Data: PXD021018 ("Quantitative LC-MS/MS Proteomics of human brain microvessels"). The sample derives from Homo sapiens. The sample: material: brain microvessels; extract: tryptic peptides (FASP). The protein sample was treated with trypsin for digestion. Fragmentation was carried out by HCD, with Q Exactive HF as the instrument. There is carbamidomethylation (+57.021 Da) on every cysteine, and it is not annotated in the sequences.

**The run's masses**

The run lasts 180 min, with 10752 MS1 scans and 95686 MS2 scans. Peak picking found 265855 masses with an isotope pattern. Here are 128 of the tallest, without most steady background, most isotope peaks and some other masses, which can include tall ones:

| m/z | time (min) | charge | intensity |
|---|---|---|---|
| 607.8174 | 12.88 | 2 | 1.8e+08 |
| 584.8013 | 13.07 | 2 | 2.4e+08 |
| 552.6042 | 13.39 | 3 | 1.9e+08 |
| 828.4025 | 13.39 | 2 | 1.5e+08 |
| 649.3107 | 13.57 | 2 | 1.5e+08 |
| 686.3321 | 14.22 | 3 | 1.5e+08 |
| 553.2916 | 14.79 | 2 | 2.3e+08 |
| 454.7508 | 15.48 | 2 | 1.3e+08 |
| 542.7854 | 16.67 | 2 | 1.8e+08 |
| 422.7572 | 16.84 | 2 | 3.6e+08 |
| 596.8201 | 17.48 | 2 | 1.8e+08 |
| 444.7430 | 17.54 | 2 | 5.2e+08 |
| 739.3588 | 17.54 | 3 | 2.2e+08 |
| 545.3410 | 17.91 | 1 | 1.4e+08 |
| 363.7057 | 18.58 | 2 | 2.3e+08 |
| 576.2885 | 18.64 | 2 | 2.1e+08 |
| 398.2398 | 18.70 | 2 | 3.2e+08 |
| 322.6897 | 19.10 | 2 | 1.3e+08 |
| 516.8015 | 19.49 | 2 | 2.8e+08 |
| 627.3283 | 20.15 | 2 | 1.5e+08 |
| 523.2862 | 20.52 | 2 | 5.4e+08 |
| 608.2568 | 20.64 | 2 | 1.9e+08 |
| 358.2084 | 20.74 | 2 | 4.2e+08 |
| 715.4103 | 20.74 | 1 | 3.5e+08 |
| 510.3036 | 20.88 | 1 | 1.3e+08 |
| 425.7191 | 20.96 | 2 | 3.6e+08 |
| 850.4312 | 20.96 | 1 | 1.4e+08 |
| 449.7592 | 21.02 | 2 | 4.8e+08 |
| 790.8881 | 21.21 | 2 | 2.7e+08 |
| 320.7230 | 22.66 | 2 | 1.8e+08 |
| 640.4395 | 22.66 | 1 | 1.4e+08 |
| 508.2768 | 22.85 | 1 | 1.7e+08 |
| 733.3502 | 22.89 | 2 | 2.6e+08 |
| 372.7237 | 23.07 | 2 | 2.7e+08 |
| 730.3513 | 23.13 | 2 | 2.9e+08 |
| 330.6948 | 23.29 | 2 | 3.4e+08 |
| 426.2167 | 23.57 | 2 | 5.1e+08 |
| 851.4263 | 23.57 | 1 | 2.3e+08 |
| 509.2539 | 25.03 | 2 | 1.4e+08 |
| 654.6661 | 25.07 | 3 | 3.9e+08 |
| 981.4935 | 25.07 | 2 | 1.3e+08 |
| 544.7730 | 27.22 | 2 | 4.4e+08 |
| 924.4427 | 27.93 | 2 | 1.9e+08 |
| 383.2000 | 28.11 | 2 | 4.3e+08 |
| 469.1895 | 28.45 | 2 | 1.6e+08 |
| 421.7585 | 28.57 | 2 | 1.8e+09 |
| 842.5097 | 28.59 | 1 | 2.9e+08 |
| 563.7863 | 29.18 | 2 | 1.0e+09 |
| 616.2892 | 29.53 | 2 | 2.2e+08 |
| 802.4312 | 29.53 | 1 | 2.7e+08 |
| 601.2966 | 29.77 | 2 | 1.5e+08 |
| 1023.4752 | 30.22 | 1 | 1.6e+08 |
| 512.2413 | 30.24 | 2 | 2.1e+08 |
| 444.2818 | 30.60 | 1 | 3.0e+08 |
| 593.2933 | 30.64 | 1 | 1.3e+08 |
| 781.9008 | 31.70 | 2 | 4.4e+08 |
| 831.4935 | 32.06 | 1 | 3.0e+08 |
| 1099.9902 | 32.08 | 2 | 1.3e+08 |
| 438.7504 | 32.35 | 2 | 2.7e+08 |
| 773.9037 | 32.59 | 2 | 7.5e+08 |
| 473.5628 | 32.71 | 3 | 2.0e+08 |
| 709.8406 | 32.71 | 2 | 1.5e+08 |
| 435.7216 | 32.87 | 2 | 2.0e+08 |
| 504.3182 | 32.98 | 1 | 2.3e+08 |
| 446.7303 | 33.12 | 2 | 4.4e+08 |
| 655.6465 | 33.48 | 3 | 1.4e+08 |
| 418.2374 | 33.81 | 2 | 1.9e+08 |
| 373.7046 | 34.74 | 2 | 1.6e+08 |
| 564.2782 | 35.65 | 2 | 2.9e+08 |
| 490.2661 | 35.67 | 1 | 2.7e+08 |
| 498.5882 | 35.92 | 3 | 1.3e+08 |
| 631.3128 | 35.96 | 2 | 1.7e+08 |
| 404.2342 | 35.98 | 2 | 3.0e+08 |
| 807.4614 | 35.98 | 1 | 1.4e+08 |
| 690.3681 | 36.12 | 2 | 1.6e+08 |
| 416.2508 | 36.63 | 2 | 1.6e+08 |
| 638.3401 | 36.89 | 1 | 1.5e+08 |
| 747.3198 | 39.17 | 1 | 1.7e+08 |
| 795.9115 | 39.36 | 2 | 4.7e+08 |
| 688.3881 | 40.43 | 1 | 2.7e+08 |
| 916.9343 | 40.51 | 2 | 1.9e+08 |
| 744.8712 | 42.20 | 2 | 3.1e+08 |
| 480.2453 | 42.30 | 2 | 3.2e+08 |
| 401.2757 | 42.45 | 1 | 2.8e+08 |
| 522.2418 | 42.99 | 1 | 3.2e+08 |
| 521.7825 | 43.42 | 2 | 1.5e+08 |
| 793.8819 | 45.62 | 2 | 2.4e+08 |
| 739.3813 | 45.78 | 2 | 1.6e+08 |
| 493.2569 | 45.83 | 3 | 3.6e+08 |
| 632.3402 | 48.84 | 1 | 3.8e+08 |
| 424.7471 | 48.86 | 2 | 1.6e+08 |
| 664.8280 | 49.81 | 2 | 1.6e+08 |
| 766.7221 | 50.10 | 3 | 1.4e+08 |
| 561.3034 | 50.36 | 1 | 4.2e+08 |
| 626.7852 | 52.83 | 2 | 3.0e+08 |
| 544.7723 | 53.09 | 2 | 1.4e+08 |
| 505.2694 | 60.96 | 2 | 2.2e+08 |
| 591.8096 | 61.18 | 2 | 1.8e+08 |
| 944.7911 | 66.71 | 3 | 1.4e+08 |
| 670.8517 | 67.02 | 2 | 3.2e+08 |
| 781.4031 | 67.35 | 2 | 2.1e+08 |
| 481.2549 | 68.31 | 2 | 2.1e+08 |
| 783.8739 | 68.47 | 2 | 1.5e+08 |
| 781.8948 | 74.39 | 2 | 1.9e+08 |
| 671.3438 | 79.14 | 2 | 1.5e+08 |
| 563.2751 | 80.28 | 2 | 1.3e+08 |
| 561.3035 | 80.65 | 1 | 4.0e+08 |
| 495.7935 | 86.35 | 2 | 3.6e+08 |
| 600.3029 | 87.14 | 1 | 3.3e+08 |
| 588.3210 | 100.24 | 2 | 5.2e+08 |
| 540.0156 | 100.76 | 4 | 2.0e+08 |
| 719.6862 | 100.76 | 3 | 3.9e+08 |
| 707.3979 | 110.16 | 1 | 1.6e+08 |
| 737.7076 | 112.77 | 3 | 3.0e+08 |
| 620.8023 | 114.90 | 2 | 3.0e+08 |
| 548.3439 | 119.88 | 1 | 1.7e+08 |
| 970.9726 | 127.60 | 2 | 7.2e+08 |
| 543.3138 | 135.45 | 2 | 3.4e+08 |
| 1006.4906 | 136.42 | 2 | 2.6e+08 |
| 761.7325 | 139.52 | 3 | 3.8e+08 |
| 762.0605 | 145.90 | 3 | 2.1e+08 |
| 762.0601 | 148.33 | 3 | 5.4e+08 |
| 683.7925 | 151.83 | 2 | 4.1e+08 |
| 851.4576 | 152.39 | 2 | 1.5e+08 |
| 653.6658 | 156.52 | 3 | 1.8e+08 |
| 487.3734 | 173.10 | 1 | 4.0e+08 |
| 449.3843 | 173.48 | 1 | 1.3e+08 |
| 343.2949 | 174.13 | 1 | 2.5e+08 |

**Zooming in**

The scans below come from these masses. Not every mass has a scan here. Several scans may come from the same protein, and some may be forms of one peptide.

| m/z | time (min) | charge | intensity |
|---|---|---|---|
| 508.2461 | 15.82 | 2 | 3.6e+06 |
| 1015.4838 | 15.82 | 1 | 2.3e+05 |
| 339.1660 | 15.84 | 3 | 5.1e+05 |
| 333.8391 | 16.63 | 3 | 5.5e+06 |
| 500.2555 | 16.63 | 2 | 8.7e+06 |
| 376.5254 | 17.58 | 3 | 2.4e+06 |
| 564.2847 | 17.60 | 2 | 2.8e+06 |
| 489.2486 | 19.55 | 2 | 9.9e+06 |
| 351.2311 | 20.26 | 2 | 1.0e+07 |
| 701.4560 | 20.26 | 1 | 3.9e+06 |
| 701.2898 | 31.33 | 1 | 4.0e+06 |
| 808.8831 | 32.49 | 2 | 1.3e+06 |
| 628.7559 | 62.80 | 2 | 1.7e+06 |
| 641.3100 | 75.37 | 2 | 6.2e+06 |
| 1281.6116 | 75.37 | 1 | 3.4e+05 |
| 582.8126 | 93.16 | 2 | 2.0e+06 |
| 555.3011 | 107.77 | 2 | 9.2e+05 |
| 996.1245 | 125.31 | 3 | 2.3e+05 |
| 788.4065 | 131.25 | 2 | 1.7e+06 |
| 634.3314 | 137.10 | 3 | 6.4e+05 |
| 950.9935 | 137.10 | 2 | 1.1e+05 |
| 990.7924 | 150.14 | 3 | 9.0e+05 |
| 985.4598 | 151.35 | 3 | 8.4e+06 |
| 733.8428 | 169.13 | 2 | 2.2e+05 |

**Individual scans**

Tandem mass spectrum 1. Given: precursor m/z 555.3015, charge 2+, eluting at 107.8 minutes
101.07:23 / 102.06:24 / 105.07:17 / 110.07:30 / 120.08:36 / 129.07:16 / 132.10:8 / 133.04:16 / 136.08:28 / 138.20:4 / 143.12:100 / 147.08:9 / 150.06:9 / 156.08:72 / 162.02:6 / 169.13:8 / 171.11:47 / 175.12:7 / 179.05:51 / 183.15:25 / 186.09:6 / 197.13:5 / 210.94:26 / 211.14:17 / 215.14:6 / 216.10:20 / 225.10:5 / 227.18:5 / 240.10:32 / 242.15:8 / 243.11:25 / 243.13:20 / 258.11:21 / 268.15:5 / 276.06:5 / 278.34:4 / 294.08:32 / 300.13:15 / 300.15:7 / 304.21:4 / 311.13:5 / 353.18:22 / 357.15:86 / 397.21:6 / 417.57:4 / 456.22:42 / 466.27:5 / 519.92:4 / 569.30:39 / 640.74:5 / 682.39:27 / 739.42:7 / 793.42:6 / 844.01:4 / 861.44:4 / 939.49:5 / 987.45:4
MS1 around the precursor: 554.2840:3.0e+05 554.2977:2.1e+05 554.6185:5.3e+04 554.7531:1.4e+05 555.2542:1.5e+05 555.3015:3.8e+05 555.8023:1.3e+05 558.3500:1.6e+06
Proposed peptides: {"GLEQLLVGGSH": 0.99}
From: Collagen alpha-1(VI) chain (COL6A1, P12109)
Peak annotations: 101.07 [Q immonium], 102.06 [E immonium], 110.07 [H immonium], 143.12 [a(2)], 156.08 [y(1)], 171.11 [b(2)], 215.14 [int LE-CO], 225.10 [y(2)-H2O], 227.18 [int LL], 240.10 [int EQ-H2O], 242.15 [int QL], 243.11 [y(2)], 243.13 [int LE], 258.11 [int EQ], 300.13 [y(3)], 300.15 [b(3)], 357.15 [y(4)], 456.22 [y(5)], 569.30 [y(6)], 682.39 [y(7)], 793.42 [y(8)-NH3], 939.49 [y(9)]

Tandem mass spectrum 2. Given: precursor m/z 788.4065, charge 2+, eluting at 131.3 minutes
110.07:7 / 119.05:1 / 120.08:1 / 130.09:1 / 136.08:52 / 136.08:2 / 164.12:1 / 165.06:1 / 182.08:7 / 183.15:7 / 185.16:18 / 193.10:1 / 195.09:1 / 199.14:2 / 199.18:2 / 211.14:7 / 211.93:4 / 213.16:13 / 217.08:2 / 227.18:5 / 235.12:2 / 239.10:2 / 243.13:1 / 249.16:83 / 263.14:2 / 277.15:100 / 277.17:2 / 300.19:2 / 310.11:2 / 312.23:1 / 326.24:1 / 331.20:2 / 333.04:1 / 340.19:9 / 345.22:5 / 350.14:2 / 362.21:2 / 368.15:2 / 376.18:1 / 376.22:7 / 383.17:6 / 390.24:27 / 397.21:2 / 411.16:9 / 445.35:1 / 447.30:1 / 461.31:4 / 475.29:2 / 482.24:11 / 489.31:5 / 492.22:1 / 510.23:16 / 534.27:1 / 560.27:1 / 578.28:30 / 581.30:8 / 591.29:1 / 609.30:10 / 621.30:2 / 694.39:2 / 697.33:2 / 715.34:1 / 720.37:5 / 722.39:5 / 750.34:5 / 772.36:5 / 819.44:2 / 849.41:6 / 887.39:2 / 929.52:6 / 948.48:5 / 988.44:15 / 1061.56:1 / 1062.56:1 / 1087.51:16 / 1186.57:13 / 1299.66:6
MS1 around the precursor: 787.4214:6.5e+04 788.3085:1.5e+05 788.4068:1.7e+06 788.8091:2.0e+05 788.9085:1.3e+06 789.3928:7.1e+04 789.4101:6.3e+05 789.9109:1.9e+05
Proposed peptides: {"YLIVVTDGHPLEGY": 0.99}
From: Collagen alpha-1(VI) chain (COL6A1, P12109)
Peak annotations: 110.07 [H immonium], 136.08 [Y immonium], 182.08 [y(1)], 183.15 [int PL-CO], 185.16 [int IV-CO], 195.09 [int GH], 199.14 [int VV], 199.18 [int LI-CO], 211.14 [int PL], 213.16 [int IV], 217.08 [int TD], 227.18 [int LI], 235.12 [int HP], 239.10 [y(2)], 243.13 [int LE], 249.16 [a(2)], 277.15 [b(2)], 300.19 [int VVT], 310.11 [int DGH], 312.23 [int IVV], 326.24 [int LIV], 340.19 [int PLE], 350.14 [y(3)-H2O], 368.15 [y(3)], 390.24 [b(3)], 397.21 [int PLEG], 411.16 [int TDGH], 461.31 [a(4)], 489.31 [b(4)], 560.27 [y(5)-H2O], 578.28 [y(5)], 697.33 [y(6)-H2O], 715.34 [y(6)], 772.36 [y(7)], 887.39 [y(8)], 988.44 [y(9)], 1087.51 [y(10)], 1186.57 [y(11)], 1299.66 [y(12)]

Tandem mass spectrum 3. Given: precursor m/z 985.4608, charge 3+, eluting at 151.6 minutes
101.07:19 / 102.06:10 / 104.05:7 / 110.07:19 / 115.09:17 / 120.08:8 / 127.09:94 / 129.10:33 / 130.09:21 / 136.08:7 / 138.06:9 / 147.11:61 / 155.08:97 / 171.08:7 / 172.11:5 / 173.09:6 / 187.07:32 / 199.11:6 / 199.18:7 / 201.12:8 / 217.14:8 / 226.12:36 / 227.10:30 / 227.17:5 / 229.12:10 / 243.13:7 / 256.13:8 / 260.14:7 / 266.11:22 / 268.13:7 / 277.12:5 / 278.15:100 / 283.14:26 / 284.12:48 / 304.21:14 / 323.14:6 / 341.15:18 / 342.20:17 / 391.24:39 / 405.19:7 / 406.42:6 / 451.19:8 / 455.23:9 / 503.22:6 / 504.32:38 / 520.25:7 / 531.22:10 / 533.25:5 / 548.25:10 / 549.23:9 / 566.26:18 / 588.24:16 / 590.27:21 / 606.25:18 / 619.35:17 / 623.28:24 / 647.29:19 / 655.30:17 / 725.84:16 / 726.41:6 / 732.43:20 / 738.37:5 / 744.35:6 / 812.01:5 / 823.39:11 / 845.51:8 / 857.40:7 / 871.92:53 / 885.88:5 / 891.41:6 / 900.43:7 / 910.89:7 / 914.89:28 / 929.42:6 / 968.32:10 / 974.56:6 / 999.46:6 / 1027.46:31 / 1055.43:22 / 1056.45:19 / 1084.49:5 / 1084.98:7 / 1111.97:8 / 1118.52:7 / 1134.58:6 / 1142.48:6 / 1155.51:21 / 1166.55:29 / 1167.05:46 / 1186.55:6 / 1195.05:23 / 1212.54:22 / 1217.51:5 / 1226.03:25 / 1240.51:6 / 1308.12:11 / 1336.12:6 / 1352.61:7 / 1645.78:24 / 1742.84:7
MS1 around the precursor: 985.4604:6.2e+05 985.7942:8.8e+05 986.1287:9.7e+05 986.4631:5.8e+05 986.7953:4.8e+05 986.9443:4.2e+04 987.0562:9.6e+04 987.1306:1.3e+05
Proposed peptides: {"GPEGPQGPP(+15.99)GHQGPP(+15.99)GPDECEILDIIMK": 0.70, "anything else": 0.30}
From: Collagen alpha-1(VI) chain (COL6A1, P12109), if the peptide is right
Peak annotations: 101.07 [Q immonium], 102.06 [E immonium], 104.05 [M immonium], 110.07 [H immonium], 127.09 [a(2)], 129.10 [y(1)-H2O], 130.09 [y(1)-NH3], 147.11 [y(1)], 155.08 [b(2)], 171.08 [int P(+15.99)G], 187.07 [int EG], 199.11 [int PE-CO], 199.18 [int IL-CO], 201.12 [int LD-CO], 226.12 [int PQ], 227.10 [int PE], 227.17 [int IL], 229.12 [int LD], 243.13 [int EI], 256.13 [a(3)], 260.14 [y(2)-H2O], 266.11 [b(3)-H2O], 268.13 [int GPP(+15.99)], 278.15 [y(2)], 283.14 [int GPQ], 284.12 [b(3)], 323.14 [b(4)-H2O], 341.15 [b(4)], 342.20 [int ILD], 391.24 [y(3)], 405.19 [int PP(+15.99)GH], 504.32 [y(4)], 533.25 [int PP(+15.99)GHQ], 548.25 [b(6)-H2O], 549.23 [b(6)-NH3], 566.26 [b(6)], 590.27 [int PP(+15.99)GHQG], 606.25 [b(7)-NH3], 619.35 [y(5)], 623.28 [b(7)], 655.30 [b(14)(2+)], 732.43 [y(6)], 738.37 [y(12)(2+)], 823.39 [y(14)(2+)], 845.51 [y(7)], 871.92 [y(15)(2+)], 900.43 [y(16)(2+)], 910.89 [b(19)(2+)], 974.56 [y(8)], 999.46 [a(11)], 1027.46 [b(11)], 1055.43 [b(21)(2+)], 1111.97 [b(22)(2+)], 1134.58 [y(9)], 1155.51 [b(12)], 1166.55 [y(21)(2+)], 1167.05 [y(21)(2+)+i], 1186.55 [y(22)-NH3(2+)], 1195.05 [y(22)(2+)], 1212.54 [b(13)], 1217.51 [b(24)-NH3(2+)], 1226.03 [b(24)(2+)], 1336.12 [y(25)(2+)], 1645.78 [y(14)], 1742.84 [y(15)]

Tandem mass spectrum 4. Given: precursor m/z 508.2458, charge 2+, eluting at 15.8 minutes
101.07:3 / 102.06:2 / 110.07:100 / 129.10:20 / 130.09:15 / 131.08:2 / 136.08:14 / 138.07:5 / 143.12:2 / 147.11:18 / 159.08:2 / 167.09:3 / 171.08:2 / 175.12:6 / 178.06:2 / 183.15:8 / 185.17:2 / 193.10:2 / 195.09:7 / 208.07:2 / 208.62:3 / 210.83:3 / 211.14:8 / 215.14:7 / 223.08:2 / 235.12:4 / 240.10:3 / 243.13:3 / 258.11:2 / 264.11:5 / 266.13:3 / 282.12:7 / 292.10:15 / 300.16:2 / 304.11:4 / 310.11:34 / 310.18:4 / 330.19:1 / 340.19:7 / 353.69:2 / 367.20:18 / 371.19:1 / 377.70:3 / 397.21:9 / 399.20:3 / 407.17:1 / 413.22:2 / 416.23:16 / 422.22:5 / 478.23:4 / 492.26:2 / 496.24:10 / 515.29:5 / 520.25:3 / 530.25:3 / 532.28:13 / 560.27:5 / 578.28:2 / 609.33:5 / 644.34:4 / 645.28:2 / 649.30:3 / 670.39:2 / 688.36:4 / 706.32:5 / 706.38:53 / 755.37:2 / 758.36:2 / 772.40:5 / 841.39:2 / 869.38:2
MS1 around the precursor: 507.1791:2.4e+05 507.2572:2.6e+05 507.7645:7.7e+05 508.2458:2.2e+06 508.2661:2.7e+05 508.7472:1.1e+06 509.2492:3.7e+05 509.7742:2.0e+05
Proposed peptides: {"DGHPLEGYK": 0.99}
From: Collagen alpha-1(VI) chain (COL6A1, P12109)
Peak annotations: 102.06 [E immonium], 110.07 [H immonium], 129.10 [y(1)-H2O], 130.09 [y(1)-NH3], 136.08 [Y immonium], 147.11 [y(1)], 167.09 [int GH-CO], 183.15 [int PL-CO], 195.09 [int GH], 211.14 [int PL], 215.14 [int LE-CO], 235.12 [int HP], 243.13 [int LE], 282.12 [a(3)], 292.10 [b(3)-H2O], 300.16 [int LEG], 310.11 [b(3)], 310.18 [y(2)], 340.19 [int PLE], 353.69 [y(6)(2+)], 367.20 [y(3)], 397.21 [int PLEG], 407.17 [b(4)], 413.22 [y(7)-H2O(2+)], 422.22 [y(7)(2+)], 478.23 [y(4)-H2O], 492.26 [a(5)], 496.24 [y(4)], 520.25 [b(5)], 560.27 [int PLEGY], 609.33 [y(5)], 649.30 [b(6)], 688.36 [y(6)-H2O], 706.32 [b(7)], 706.38 [y(6)], 841.39 [a(8)], 869.38 [b(8)]

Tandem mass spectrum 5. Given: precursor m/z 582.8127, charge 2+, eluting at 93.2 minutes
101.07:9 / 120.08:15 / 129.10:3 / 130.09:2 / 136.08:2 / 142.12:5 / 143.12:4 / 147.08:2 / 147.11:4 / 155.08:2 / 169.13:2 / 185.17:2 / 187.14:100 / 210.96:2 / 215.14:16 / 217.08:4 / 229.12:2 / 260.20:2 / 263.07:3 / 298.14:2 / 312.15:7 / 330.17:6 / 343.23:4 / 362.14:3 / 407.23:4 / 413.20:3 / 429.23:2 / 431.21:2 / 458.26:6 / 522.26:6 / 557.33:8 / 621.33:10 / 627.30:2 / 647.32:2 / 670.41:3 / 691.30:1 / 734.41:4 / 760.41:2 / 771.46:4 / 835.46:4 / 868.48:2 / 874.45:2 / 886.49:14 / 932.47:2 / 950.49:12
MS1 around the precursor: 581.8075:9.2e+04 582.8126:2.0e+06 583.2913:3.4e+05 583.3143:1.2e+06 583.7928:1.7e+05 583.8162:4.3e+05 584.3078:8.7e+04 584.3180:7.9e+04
Proposed peptides: {"TIDTIVDM(+15.99)IK": 0.99}
From: Collagen alpha-1(VI) chain (COL6A1, P12109)
Peak annotations: 129.10 [y(1)-H2O], 130.09 [y(1)-NH3], 147.11 [y(1)], 187.14 [a(2)], 215.14 [b(2)], 217.08 [int DT], 229.12 [int ID], 260.20 [y(2)], 263.07 [int DM(+15.99)], 312.15 [b(3)-H2O], 330.17 [b(3)], 343.23 [y(3)-CH4SO], 362.14 [int VDM(+15.99)], 407.23 [y(3)], 413.20 [b(4)-H2O], 429.23 [int DTIV], 431.21 [b(4)], 458.26 [y(4)-CH4SO], 522.26 [y(4)], 557.33 [y(5)-CH4SO], 621.33 [y(5)], 670.41 [y(6)-CH4SO], 734.41 [y(6)], 771.46 [y(7)-CH4SO], 835.46 [y(7)], 886.49 [y(8)-CH4SO], 932.47 [y(8)-H2O], 950.49 [y(8)]

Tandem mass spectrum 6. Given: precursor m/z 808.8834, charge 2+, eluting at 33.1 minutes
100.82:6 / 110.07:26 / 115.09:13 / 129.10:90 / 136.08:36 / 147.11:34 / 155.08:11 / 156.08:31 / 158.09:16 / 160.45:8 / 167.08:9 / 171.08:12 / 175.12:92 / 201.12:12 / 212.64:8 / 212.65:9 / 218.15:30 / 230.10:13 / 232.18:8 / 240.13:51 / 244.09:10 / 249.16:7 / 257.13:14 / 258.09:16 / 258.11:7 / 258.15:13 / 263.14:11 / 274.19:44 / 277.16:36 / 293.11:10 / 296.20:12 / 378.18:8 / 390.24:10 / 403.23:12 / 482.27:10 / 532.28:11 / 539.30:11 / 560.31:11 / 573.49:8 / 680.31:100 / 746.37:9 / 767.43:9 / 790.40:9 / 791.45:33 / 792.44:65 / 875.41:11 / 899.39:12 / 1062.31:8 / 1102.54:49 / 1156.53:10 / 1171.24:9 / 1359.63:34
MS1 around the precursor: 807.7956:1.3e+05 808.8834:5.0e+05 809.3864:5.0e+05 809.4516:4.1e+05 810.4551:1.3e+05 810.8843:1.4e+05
Proposed peptides: {"KEPCGGLEDAVNEAK": 0.99}
From: Collagen alpha-1(VI) chain (COL6A1, P12109)
Peak annotations: 129.10 [y(1)-H2O], 147.11 [y(1)], 201.12 [y(2)-NH3], 218.15 [y(2)], 240.13 [b(2)-H2O], 258.15 [b(2)], 560.31 [y(5)], 680.31 [y(13)(2+)], 746.37 [y(7)], 875.41 [y(8)], 1102.54 [y(11)], 1156.53 [b(11)], 1359.63 [y(13)]

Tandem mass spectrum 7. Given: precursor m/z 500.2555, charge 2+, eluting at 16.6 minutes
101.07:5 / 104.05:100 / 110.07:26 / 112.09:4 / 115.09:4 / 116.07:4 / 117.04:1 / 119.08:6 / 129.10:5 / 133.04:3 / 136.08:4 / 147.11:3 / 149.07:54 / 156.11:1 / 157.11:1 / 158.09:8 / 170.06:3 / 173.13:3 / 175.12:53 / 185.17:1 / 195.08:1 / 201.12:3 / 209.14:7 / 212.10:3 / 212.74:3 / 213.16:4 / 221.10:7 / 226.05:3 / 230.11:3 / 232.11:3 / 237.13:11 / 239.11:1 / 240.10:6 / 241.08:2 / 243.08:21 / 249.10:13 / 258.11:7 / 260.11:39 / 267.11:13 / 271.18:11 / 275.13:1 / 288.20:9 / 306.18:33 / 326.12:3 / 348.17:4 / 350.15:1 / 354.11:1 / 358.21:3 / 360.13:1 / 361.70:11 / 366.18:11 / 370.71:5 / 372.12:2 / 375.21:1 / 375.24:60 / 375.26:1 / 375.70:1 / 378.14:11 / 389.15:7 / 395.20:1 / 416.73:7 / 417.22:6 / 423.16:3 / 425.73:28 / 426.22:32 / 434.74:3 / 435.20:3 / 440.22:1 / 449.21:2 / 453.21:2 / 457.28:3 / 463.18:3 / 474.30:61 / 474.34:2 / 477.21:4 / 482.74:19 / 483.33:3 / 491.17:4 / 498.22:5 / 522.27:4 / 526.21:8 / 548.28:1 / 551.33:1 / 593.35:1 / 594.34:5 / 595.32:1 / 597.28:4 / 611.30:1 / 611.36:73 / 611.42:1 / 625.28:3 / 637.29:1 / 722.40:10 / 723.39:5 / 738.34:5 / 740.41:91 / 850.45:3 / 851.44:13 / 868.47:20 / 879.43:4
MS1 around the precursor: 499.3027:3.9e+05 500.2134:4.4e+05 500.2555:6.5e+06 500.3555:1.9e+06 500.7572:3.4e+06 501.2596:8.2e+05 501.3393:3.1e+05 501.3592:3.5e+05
Proposed peptides: {"MQEHVSLR": 0.99}
From: Collagen alpha-1(VI) chain (COL6A1, P12109)
Peak annotations: 101.07 [Q immonium], 104.05 [M immonium], 110.07 [H immonium], 112.09 [R-NH3 immonium], 157.11 [y(1)-H2O], 158.09 [y(1)-NH3], 173.13 [int SL-CO], 175.12 [y(1)], 201.12 [int SL], 209.14 [int HV-CO], 230.11 [int QE-CO], 232.11 [a(2)], 237.13 [int HV], 239.11 [int EH-CO], 240.10 [int QE-H2O], 243.08 [b(2)-NH3], 249.10 [int EH-H2O], 258.11 [int QE], 260.11 [b(2)], 267.11 [int EH], 271.18 [y(2)-NH3], 288.20 [y(2)], 306.18 [y(5)(2+)], 348.17 [int EHV-H2O], 358.21 [y(3)-NH3], 361.70 [y(6)-H2O(2+)], 366.18 [int EHV], 370.71 [y(6)(2+)], 372.12 [b(3)-NH3], 375.24 [y(3)], 389.15 [b(3)], 425.73 [y(7)-H2O(2+)], 426.22 [y(7)-NH3(2+)], 434.74 [y(7)(2+)], 453.21 [int EHVS], 457.28 [y(4)-NH3], 474.30 [y(4)], 498.22 [a(4)], 526.21 [b(4)], 593.35 [y(5)-H2O], 594.34 [y(5)-NH3], 597.28 [a(5)], 611.36 [y(5)], 625.28 [b(5)], 722.40 [y(6)-H2O], 723.39 [y(6)-NH3], 740.41 [y(6)], 850.45 [y(7)-H2O], 851.44 [y(7)-NH3], 868.47 [y(7)]

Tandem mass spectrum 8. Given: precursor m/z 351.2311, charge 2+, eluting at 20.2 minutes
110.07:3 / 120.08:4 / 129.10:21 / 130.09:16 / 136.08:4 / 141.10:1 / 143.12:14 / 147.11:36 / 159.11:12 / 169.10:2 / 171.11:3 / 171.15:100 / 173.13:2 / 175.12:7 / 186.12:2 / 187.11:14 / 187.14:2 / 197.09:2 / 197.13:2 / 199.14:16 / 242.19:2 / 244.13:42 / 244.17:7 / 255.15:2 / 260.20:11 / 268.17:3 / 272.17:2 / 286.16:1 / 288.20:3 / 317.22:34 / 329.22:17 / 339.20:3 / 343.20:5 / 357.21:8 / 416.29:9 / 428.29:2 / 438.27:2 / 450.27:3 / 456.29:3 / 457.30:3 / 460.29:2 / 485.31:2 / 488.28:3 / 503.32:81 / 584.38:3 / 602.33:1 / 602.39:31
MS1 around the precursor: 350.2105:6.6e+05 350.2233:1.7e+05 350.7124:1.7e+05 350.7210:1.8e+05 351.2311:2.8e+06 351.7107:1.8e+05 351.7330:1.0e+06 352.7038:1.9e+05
Proposed peptides: {"VVSVGIK": 0.99}
From: Collagen alpha-1(VI) chain (COL6A1, P12109)
Peak annotations: 129.10 [y(1)-H2O], 130.09 [y(1)-NH3], 143.12 [int GI-CO], 147.11 [y(1)], 159.11 [int VS-CO], 169.10 [int VS-H2O], 171.11 [int GI], 171.15 [a(2)], 187.11 [int VS], 199.14 [b(2)], 242.19 [y(2)-H2O], 244.13 [int SVG], 260.20 [y(2)], 268.17 [b(3)-H2O], 317.22 [y(3)], 343.20 [int VSVG], 357.21 [int SVGI], 416.29 [y(4)], 485.31 [y(5)-H2O], 503.32 [y(5)], 584.38 [y(6)-H2O], 602.39 [y(6)]

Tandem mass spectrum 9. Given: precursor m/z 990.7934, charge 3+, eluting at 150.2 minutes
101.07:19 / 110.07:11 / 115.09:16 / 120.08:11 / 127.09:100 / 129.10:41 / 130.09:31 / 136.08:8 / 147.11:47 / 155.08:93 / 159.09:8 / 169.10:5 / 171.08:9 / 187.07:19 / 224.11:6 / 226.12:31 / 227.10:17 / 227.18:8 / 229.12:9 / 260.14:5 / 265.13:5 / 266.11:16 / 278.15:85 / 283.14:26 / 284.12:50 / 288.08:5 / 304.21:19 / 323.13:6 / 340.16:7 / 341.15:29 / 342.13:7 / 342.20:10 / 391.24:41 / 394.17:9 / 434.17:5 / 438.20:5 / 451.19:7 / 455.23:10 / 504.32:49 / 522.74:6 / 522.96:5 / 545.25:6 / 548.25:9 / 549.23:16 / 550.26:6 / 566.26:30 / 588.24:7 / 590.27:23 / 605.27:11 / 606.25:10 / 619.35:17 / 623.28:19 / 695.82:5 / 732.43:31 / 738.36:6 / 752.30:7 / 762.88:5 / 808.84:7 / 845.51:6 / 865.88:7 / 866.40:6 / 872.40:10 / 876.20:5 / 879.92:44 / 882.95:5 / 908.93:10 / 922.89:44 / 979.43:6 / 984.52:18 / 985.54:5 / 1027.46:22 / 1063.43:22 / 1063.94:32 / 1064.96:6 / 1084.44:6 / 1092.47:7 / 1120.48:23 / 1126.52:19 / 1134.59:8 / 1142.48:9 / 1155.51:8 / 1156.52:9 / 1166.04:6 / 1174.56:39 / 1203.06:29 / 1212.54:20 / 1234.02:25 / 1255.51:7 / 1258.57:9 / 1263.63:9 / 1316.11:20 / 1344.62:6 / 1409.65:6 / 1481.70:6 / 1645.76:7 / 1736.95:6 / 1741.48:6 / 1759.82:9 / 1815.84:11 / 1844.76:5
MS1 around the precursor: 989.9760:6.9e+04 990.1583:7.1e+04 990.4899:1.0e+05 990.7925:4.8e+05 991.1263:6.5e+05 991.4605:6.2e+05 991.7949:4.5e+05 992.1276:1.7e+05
Proposed peptides: {"GPEGPQGPP(+15.99)GHQGP(+15.99)P(+15.99)GPDECEILDIIMK": 0.65, "GPEGPQGPP(+15.99)GHQGPP(+15.99)GP(+15.99)DECEILDIIMK": 0.05, "anything else": 0.30}
Positional isomers that this scan does not fully resolve.
From: Collagen alpha-1(VI) chain (COL6A1, P12109), if the peptide is right
Peak annotations (top candidate): 101.07 [Q immonium], 110.07 [H immonium], 127.09 [a(2)], 129.10 [y(1)-H2O], 130.09 [y(1)-NH3], 147.11 [y(1)], 155.08 [b(2)], 171.08 [int P(+15.99)G], 187.07 [int EG], 226.12 [int PQ], 227.10 [int PE], 227.18 [int IL], 229.12 [int LD], 260.14 [y(2)-H2O], 266.11 [b(3)-H2O], 278.15 [y(2)], 283.14 [int GPQ], 284.12 [b(3)], 323.13 [b(4)-H2O], 340.16 [int GPQG], 341.15 [b(4)], 342.13 [int PDE], 342.20 [int ILD], 391.24 [y(3)], 438.20 [b(5)], 504.32 [y(4)], 548.25 [b(6)-H2O], 549.23 [b(6)-NH3], 550.26 [int PQGPP(+15.99)G], 566.26 [b(6)], 590.27 [int PP(+15.99)GHQG], 605.27 [b(7)-H2O], 606.25 [b(7)-NH3], 619.35 [y(5)], 623.28 [b(7)], 732.43 [y(6)], 738.36 [y(12)(2+)], 845.51 [y(7)], 872.40 [b(10)-H2O], 879.92 [y(15)(2+)], 1027.46 [b(11)], 1063.43 [b(21)(2+)], 1063.94 [b(21)(2+)+i], 1134.59 [y(9)], 1155.51 [b(12)], 1156.52 [b(12)+i], 1166.04 [y(21)-NH3(2+)], 1174.56 [y(21)(2+)], 1203.06 [y(22)(2+)], 1212.54 [b(13)], 1234.02 [b(24)(2+)], 1258.57 [y(23)-NH3(2+)], 1263.63 [y(10)], 1645.76 [y(14)], 1815.84 [y(16)]

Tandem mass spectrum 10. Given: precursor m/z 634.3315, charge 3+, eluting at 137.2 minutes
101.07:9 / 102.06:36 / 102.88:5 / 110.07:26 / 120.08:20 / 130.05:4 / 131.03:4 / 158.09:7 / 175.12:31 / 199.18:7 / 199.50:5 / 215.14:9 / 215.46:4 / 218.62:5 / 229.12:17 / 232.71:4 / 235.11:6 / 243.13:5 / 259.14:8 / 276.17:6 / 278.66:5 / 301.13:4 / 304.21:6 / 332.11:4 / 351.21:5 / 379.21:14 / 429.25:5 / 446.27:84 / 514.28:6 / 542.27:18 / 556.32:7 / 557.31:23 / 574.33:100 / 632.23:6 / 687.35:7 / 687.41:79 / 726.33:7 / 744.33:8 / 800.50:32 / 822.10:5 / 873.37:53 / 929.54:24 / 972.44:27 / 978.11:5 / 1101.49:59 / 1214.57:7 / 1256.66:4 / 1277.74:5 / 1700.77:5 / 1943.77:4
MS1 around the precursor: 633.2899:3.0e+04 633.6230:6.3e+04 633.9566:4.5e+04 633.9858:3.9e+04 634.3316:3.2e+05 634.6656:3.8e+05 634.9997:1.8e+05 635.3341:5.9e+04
Proposed peptides: {"GALHYSDEVEIIQGLTR": 0.99}
From: Collagen alpha-1(VI) chain (COL6A1, P12109)
Peak annotations: 101.07 [a(2)], 102.06 [E immonium], 110.07 [H immonium], 158.09 [y(1)-NH3], 175.12 [y(1)], 215.14 [int LT], 229.12 [int EV], 243.13 [int EI], 259.14 [y(2)-NH3], 276.17 [y(2)], 278.66 [y(5)-H2O(2+)], 301.13 [int HY], 332.11 [int SDE], 351.21 [a(4)], 379.21 [b(4)], 429.25 [y(4)-NH3], 446.27 [y(4)], 514.28 [a(5)], 542.27 [b(5)], 556.32 [y(5)-H2O], 557.31 [y(5)-NH3], 574.33 [y(5)], 687.41 [y(6)], 726.33 [b(7)-H2O], 744.33 [b(7)], 800.50 [y(7)], 873.37 [b(8)], 929.54 [y(8)], 972.44 [b(9)], 1101.49 [b(10)], 1214.57 [b(11)]

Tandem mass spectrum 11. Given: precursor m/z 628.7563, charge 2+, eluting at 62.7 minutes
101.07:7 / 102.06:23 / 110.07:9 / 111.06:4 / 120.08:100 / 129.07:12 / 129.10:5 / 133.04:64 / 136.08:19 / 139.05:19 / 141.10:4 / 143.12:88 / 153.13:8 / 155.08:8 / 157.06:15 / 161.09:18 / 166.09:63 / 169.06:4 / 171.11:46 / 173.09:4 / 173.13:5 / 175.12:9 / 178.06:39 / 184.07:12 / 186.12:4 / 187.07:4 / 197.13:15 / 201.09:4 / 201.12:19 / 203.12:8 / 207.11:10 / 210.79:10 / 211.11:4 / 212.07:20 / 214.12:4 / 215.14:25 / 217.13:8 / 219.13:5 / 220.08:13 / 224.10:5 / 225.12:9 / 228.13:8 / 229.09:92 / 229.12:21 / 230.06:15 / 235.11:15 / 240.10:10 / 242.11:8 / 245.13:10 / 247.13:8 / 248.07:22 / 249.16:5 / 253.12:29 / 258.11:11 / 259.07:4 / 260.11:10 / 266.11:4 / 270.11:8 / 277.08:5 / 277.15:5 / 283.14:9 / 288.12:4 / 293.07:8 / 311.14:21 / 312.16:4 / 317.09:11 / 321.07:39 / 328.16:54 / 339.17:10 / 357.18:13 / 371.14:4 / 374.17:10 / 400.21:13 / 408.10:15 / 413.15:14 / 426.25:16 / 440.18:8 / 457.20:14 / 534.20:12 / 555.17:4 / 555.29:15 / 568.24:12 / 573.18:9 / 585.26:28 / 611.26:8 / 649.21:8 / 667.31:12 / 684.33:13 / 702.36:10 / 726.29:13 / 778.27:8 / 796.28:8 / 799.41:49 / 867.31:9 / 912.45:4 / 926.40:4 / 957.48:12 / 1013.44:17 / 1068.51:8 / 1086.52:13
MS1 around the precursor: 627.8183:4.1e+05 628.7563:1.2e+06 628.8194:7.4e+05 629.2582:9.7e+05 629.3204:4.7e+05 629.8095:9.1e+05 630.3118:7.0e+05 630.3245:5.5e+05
Proposed peptides: {"NNVEQVCCSF": 0.99}
From: Collagen alpha-1(VI) chain (COL6A1, P12109)
Peak annotations: 101.07 [Q immonium], 102.06 [E immonium], 120.08 [F immonium], 133.04 [C(cam) immonium], 166.09 [y(1)], 212.07 [b(2)-NH3], 229.09 [b(2)], 235.11 [y(2)-H2O], 253.12 [y(2)], 311.14 [b(3)-NH3], 328.16 [b(3)], 339.17 [int VEQ-H2O], 357.18 [int VEQ], 408.10 [int CCS], 413.15 [y(3)], 440.18 [b(4)-NH3], 457.20 [b(4)], 555.17 [y(4)-H2O], 568.24 [b(5)-NH3], 573.18 [y(4)], 585.26 [b(5)], 667.31 [b(6)-NH3], 684.33 [b(6)]

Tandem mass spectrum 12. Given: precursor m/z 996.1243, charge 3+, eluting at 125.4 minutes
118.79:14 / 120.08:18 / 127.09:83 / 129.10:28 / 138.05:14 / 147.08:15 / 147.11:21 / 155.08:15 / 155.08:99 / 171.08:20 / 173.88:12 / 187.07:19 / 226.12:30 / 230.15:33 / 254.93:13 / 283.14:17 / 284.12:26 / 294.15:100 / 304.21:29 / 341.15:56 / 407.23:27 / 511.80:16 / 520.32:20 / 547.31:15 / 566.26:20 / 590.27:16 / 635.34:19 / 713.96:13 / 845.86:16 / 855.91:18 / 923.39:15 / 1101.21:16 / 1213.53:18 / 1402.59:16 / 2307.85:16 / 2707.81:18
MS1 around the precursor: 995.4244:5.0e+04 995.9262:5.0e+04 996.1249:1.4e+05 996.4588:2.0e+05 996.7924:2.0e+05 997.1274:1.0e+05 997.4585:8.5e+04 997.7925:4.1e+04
Proposed peptides: {"GPEGPQGPP(+15.99)GHQGPP(+15.99)GP(+15.99)DECEILDIIM(+15.99)K": 0.10, "GPEGPQGPP(+15.99)GHQGP(+15.99)P(+15.99)GPDECEILDIIM(+15.99)K": 0.10, "GPEGPQGP(+15.99)P(+15.99)GHQGPP(+15.99)GPDECEILDIIM(+15.99)K": 0.10, "anything else": 0.70}
Positional isomers that this scan does not fully resolve.
From: Collagen alpha-1(VI) chain (COL6A1, P12109), if the peptide is right
Peak annotations (top candidate): 127.09 [a(2)], 129.10 [y(1)-H2O], 147.11 [y(1)], 155.08 [b(2)], 171.08 [int P(+15.99)G], 187.07 [int EG], 226.12 [int PQ], 230.15 [y(2)-CH4SO], 283.14 [int GPQ], 284.12 [b(3)], 294.15 [y(2)], 341.15 [b(4)], 407.23 [y(3)], 520.32 [y(4)], 566.26 [b(6)], 590.27 [int PP(+15.99)GHQG], 635.34 [y(5)], 845.86 [b(18)-NH3(2+)]

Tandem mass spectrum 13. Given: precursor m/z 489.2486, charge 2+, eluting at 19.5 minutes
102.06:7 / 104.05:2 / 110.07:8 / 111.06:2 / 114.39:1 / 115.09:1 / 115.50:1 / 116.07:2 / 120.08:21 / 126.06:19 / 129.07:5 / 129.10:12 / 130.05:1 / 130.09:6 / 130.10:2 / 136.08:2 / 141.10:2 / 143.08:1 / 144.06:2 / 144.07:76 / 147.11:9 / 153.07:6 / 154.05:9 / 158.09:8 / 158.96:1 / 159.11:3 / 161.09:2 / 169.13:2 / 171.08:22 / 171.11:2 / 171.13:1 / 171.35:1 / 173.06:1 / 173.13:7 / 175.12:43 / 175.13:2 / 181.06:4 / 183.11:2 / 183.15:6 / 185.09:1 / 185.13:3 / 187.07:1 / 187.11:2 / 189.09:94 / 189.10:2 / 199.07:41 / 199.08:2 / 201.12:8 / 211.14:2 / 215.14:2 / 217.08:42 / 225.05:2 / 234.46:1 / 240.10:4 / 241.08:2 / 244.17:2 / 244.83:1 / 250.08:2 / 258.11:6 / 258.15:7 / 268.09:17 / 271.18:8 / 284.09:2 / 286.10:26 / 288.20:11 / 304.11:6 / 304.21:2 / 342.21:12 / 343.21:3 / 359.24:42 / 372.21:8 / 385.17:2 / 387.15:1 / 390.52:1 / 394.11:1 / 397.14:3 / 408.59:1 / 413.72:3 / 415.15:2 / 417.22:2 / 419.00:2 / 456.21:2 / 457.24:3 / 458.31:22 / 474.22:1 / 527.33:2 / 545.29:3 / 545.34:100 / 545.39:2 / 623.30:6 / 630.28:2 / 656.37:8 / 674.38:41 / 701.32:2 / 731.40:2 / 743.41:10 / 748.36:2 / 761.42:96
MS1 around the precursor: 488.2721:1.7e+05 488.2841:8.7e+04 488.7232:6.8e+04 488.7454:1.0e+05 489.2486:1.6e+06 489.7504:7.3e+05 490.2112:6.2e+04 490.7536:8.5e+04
Proposed peptides: {"DTSESVALR": 0.99}
From: Collagen alpha-1(VI) chain (COL6A1, P12109)
Peak annotations: 102.06 [E immonium], 158.09 [y(1)-NH3], 159.11 [int SV-CO], 171.11 [int VA], 175.12 [y(1)], 185.13 [int AL], 187.11 [int SV], 189.09 [a(2)], 199.07 [b(2)-H2O], 217.08 [b(2)], 258.15 [int SVA], 271.18 [y(2)-NH3], 286.10 [b(3)-H2O], 288.20 [y(2)], 304.11 [b(3)], 342.21 [y(3)-NH3], 359.24 [y(3)], 372.21 [y(7)-H2O(2+)], 415.15 [b(4)-H2O], 458.31 [y(4)], 527.33 [y(5)-H2O], 545.34 [y(5)], 656.37 [y(6)-H2O], 674.38 [y(6)], 743.41 [y(7)-H2O], 761.42 [y(7)]

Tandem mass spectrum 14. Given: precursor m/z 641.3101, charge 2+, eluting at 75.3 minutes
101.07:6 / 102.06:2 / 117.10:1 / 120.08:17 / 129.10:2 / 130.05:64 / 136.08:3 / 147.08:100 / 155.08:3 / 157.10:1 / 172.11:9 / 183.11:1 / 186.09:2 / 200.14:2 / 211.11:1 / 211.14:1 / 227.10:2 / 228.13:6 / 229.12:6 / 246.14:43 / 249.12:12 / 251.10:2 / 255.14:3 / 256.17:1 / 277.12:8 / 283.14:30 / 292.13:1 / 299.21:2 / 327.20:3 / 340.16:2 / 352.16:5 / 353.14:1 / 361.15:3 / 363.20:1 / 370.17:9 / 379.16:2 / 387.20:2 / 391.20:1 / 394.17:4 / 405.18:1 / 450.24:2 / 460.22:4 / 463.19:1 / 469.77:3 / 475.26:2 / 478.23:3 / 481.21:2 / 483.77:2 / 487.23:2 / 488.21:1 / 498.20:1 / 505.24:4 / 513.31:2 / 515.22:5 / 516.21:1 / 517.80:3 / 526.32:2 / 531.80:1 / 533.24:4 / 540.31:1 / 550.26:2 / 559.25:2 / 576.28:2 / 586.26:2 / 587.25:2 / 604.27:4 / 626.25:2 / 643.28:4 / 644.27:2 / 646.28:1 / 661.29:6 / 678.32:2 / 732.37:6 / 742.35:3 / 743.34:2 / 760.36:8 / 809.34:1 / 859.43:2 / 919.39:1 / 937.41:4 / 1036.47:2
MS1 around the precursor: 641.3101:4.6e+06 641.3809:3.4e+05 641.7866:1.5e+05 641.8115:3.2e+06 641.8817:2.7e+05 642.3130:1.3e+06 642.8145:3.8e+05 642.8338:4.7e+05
Proposed peptides: {"FEPGQSYAGVVQ": 0.99}
From: Collagen alpha-1(VI) chain (COL6A1, P12109)
Peak annotations: 101.07 [Q immonium], 102.06 [E immonium], 120.08 [F immonium], 129.10 [int GV-CO], 130.05 [y(1)-NH3], 136.08 [Y immonium], 147.08 [y(1)], 155.08 [int PG], 157.10 [int GV], 186.09 [int GQ], 227.10 [int EP], 228.13 [y(2)-H2O], 229.12 [y(2)-NH3], 246.14 [y(2)], 249.12 [a(2)], 251.10 [int SY], 256.17 [int GVV], 277.12 [b(2)], 283.14 [int PGQ], 292.13 [int YAG], 327.20 [y(3)-H2O], 361.15 [int QSY-H2O], 370.17 [int PGQS], 379.16 [int QSY], 391.20 [int YAGV], 533.24 [int PGQSY], 559.25 [b(5)], 604.27 [int PGQSYA], 646.28 [b(6)], 809.34 [b(7)], 919.39 [b(9)-H2O], 937.41 [b(9)], 1036.47 [b(10)]

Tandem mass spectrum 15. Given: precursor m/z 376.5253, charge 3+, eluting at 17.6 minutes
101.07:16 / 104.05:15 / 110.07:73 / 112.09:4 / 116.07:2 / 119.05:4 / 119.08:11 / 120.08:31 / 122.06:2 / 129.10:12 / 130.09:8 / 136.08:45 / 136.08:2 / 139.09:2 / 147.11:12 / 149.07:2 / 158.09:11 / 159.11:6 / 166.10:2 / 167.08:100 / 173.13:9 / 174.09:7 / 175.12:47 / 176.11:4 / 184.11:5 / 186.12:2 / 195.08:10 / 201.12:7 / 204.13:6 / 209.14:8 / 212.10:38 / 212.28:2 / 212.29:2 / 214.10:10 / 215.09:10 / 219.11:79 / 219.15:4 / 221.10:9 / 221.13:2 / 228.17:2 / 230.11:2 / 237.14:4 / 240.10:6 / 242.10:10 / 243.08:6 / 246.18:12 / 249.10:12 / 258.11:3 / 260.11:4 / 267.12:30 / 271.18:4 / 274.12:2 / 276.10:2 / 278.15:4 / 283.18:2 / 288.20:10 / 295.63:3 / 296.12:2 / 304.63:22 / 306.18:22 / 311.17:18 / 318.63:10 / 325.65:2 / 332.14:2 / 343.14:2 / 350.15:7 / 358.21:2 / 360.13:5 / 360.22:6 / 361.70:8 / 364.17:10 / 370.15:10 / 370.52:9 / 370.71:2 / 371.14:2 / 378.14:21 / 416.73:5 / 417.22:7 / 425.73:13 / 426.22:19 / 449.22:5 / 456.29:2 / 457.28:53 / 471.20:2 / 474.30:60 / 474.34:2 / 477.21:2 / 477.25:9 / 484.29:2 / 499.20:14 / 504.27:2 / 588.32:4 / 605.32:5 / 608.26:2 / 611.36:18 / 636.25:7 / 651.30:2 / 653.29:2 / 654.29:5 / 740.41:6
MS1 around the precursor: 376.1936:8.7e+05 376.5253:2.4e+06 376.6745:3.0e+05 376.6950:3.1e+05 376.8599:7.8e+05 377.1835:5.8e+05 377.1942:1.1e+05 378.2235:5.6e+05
Against scan 7, the neutral mass is about 128.06 Da heavier. Recurring here: scan 7's y(1), y(2), y(4), y(5), y(5)(2+), y(6) and y(6)(2+).
Proposed peptides: {"QMQEHVSLR": 0.99}
From: Collagen alpha-1(VI) chain (COL6A1, P12109)
Peak annotations: 101.07 [a(1)], 104.05 [M immonium], 110.07 [H immonium], 112.09 [R-NH3 immonium], 158.09 [y(1)-NH3], 175.12 [y(1)], 242.10 [b(2)-H2O], 243.08 [b(2)-NH3], 260.11 [b(2)], 271.18 [y(2)-NH3], 288.20 [y(2)], 306.18 [y(5)(2+)], 318.63 [b(5)-H2O(2+)], 358.21 [y(3)-NH3], 361.70 [y(6)-H2O(2+)], 370.15 [b(3)-H2O], 370.52 [parent-H2O(3+)], 370.71 [y(6)(2+)], 371.14 [b(3)-NH3], 425.73 [y(7)-H2O(2+)], 426.22 [y(7)-NH3(2+)], 456.29 [y(4)-H2O], 457.28 [y(4)-NH3], 474.30 [y(4)], 499.20 [b(4)-H2O], 611.36 [y(5)], 636.25 [b(5)-H2O], 740.41 [y(6)]

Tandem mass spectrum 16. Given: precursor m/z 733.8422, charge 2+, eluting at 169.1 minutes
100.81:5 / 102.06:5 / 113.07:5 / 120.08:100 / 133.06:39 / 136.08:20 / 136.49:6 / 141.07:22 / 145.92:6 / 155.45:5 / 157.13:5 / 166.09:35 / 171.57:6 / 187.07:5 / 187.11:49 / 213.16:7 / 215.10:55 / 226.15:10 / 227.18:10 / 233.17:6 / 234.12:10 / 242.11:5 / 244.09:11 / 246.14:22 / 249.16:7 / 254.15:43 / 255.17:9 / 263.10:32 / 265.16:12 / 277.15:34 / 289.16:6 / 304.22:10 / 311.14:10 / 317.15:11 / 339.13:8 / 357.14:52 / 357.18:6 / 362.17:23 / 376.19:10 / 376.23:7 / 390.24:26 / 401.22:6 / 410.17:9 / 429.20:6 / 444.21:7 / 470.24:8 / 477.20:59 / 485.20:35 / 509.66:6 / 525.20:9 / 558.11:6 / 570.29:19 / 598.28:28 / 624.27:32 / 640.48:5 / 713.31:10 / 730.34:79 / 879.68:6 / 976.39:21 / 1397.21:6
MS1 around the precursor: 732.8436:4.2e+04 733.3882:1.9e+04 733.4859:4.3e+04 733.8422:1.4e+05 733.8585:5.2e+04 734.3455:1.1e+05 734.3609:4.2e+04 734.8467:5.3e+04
Proposed peptides: {"DVFDFIPGSDQLN": 0.99}
From: Collagen alpha-1(VI) chain (COL6A1, P12109)
Peak annotations: 120.08 [F immonium], 133.06 [y(1)], 187.11 [a(2)], 215.10 [b(2)], 242.11 [int PGS], 244.09 [int DQ], 246.14 [y(2)], 263.10 [int FD], 357.14 [int PGSD], 357.18 [y(3)-NH3], 362.17 [b(3)], 376.19 [int DFI], 410.17 [int FDF], 477.20 [b(4)], 485.20 [int PGSDQ], 598.28 [int PGSDQL], 624.27 [b(5)], 713.31 [y(7)-NH3], 730.34 [y(7)]

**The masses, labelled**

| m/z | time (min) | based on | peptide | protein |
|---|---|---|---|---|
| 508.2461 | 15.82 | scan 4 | DGHPLEGYK | COL6A1 |
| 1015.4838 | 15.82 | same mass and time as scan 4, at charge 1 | DGHPLEGYK | COL6A1 |
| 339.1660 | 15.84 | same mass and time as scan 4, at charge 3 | DGHPLEGYK | COL6A1 |
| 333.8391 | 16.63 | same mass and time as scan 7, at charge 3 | MQEHVSLR | COL6A1 |
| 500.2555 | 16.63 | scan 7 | MQEHVSLR | COL6A1 |
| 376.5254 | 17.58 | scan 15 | QMQEHVSLR | COL6A1 |
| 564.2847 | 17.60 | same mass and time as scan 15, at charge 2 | QMQEHVSLR | COL6A1 |
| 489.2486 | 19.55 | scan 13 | DTSESVALR | COL6A1 |
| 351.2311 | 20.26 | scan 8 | VVSVGIK | COL6A1 |
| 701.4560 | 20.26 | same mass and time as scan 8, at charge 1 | VVSVGIK | COL6A1 |
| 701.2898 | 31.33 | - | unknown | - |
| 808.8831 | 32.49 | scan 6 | KEPCGGLEDAVNEAK | COL6A1 |
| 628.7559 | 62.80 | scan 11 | NNVEQVCCSF | COL6A1 |
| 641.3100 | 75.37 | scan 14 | FEPGQSYAGVVQ | COL6A1 |
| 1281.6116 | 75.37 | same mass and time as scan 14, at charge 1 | FEPGQSYAGVVQ | COL6A1 |
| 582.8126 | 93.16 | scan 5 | TIDTIVDM(+15.99)IK | COL6A1 |
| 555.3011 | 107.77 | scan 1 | GLEQLLVGGSH | COL6A1 |
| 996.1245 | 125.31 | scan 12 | GPEGPQGPP(+15.99)GHQGPP(+15.99)GP(+15.99)DECEILDIIM(+15.99)K (only a guess) | COL6A1, if the peptide is right |
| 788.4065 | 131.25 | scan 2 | YLIVVTDGHPLEGY | COL6A1 |
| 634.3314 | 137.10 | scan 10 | GALHYSDEVEIIQGLTR | COL6A1 |
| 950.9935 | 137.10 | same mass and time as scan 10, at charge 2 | GALHYSDEVEIIQGLTR | COL6A1 |
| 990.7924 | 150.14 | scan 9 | GPEGPQGPP(+15.99)GHQGP(+15.99)P(+15.99)GPDECEILDIIMK (uncertain) | COL6A1, if the peptide is right |
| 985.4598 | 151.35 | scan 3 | GPEGPQGPP(+15.99)GHQGPP(+15.99)GPDECEILDIIMK (uncertain) | COL6A1, if the peptide is right |
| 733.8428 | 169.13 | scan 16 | DVFDFIPGSDQLN | COL6A1 |

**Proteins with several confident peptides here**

- Scans 1, 2, 4, 5, 6, 7, 8, 10, 11, 13, 14, 15 and 16: 13 peptides of Collagen alpha-1(VI) chain (COL6A1, P12109). These scans cover residues 43-51, 89-105, 136-146, 152-180, 231-250, 653-664, 669-677 and 751-770 of its 1028 residues. Scans 3, 9 and 12 may belong here too.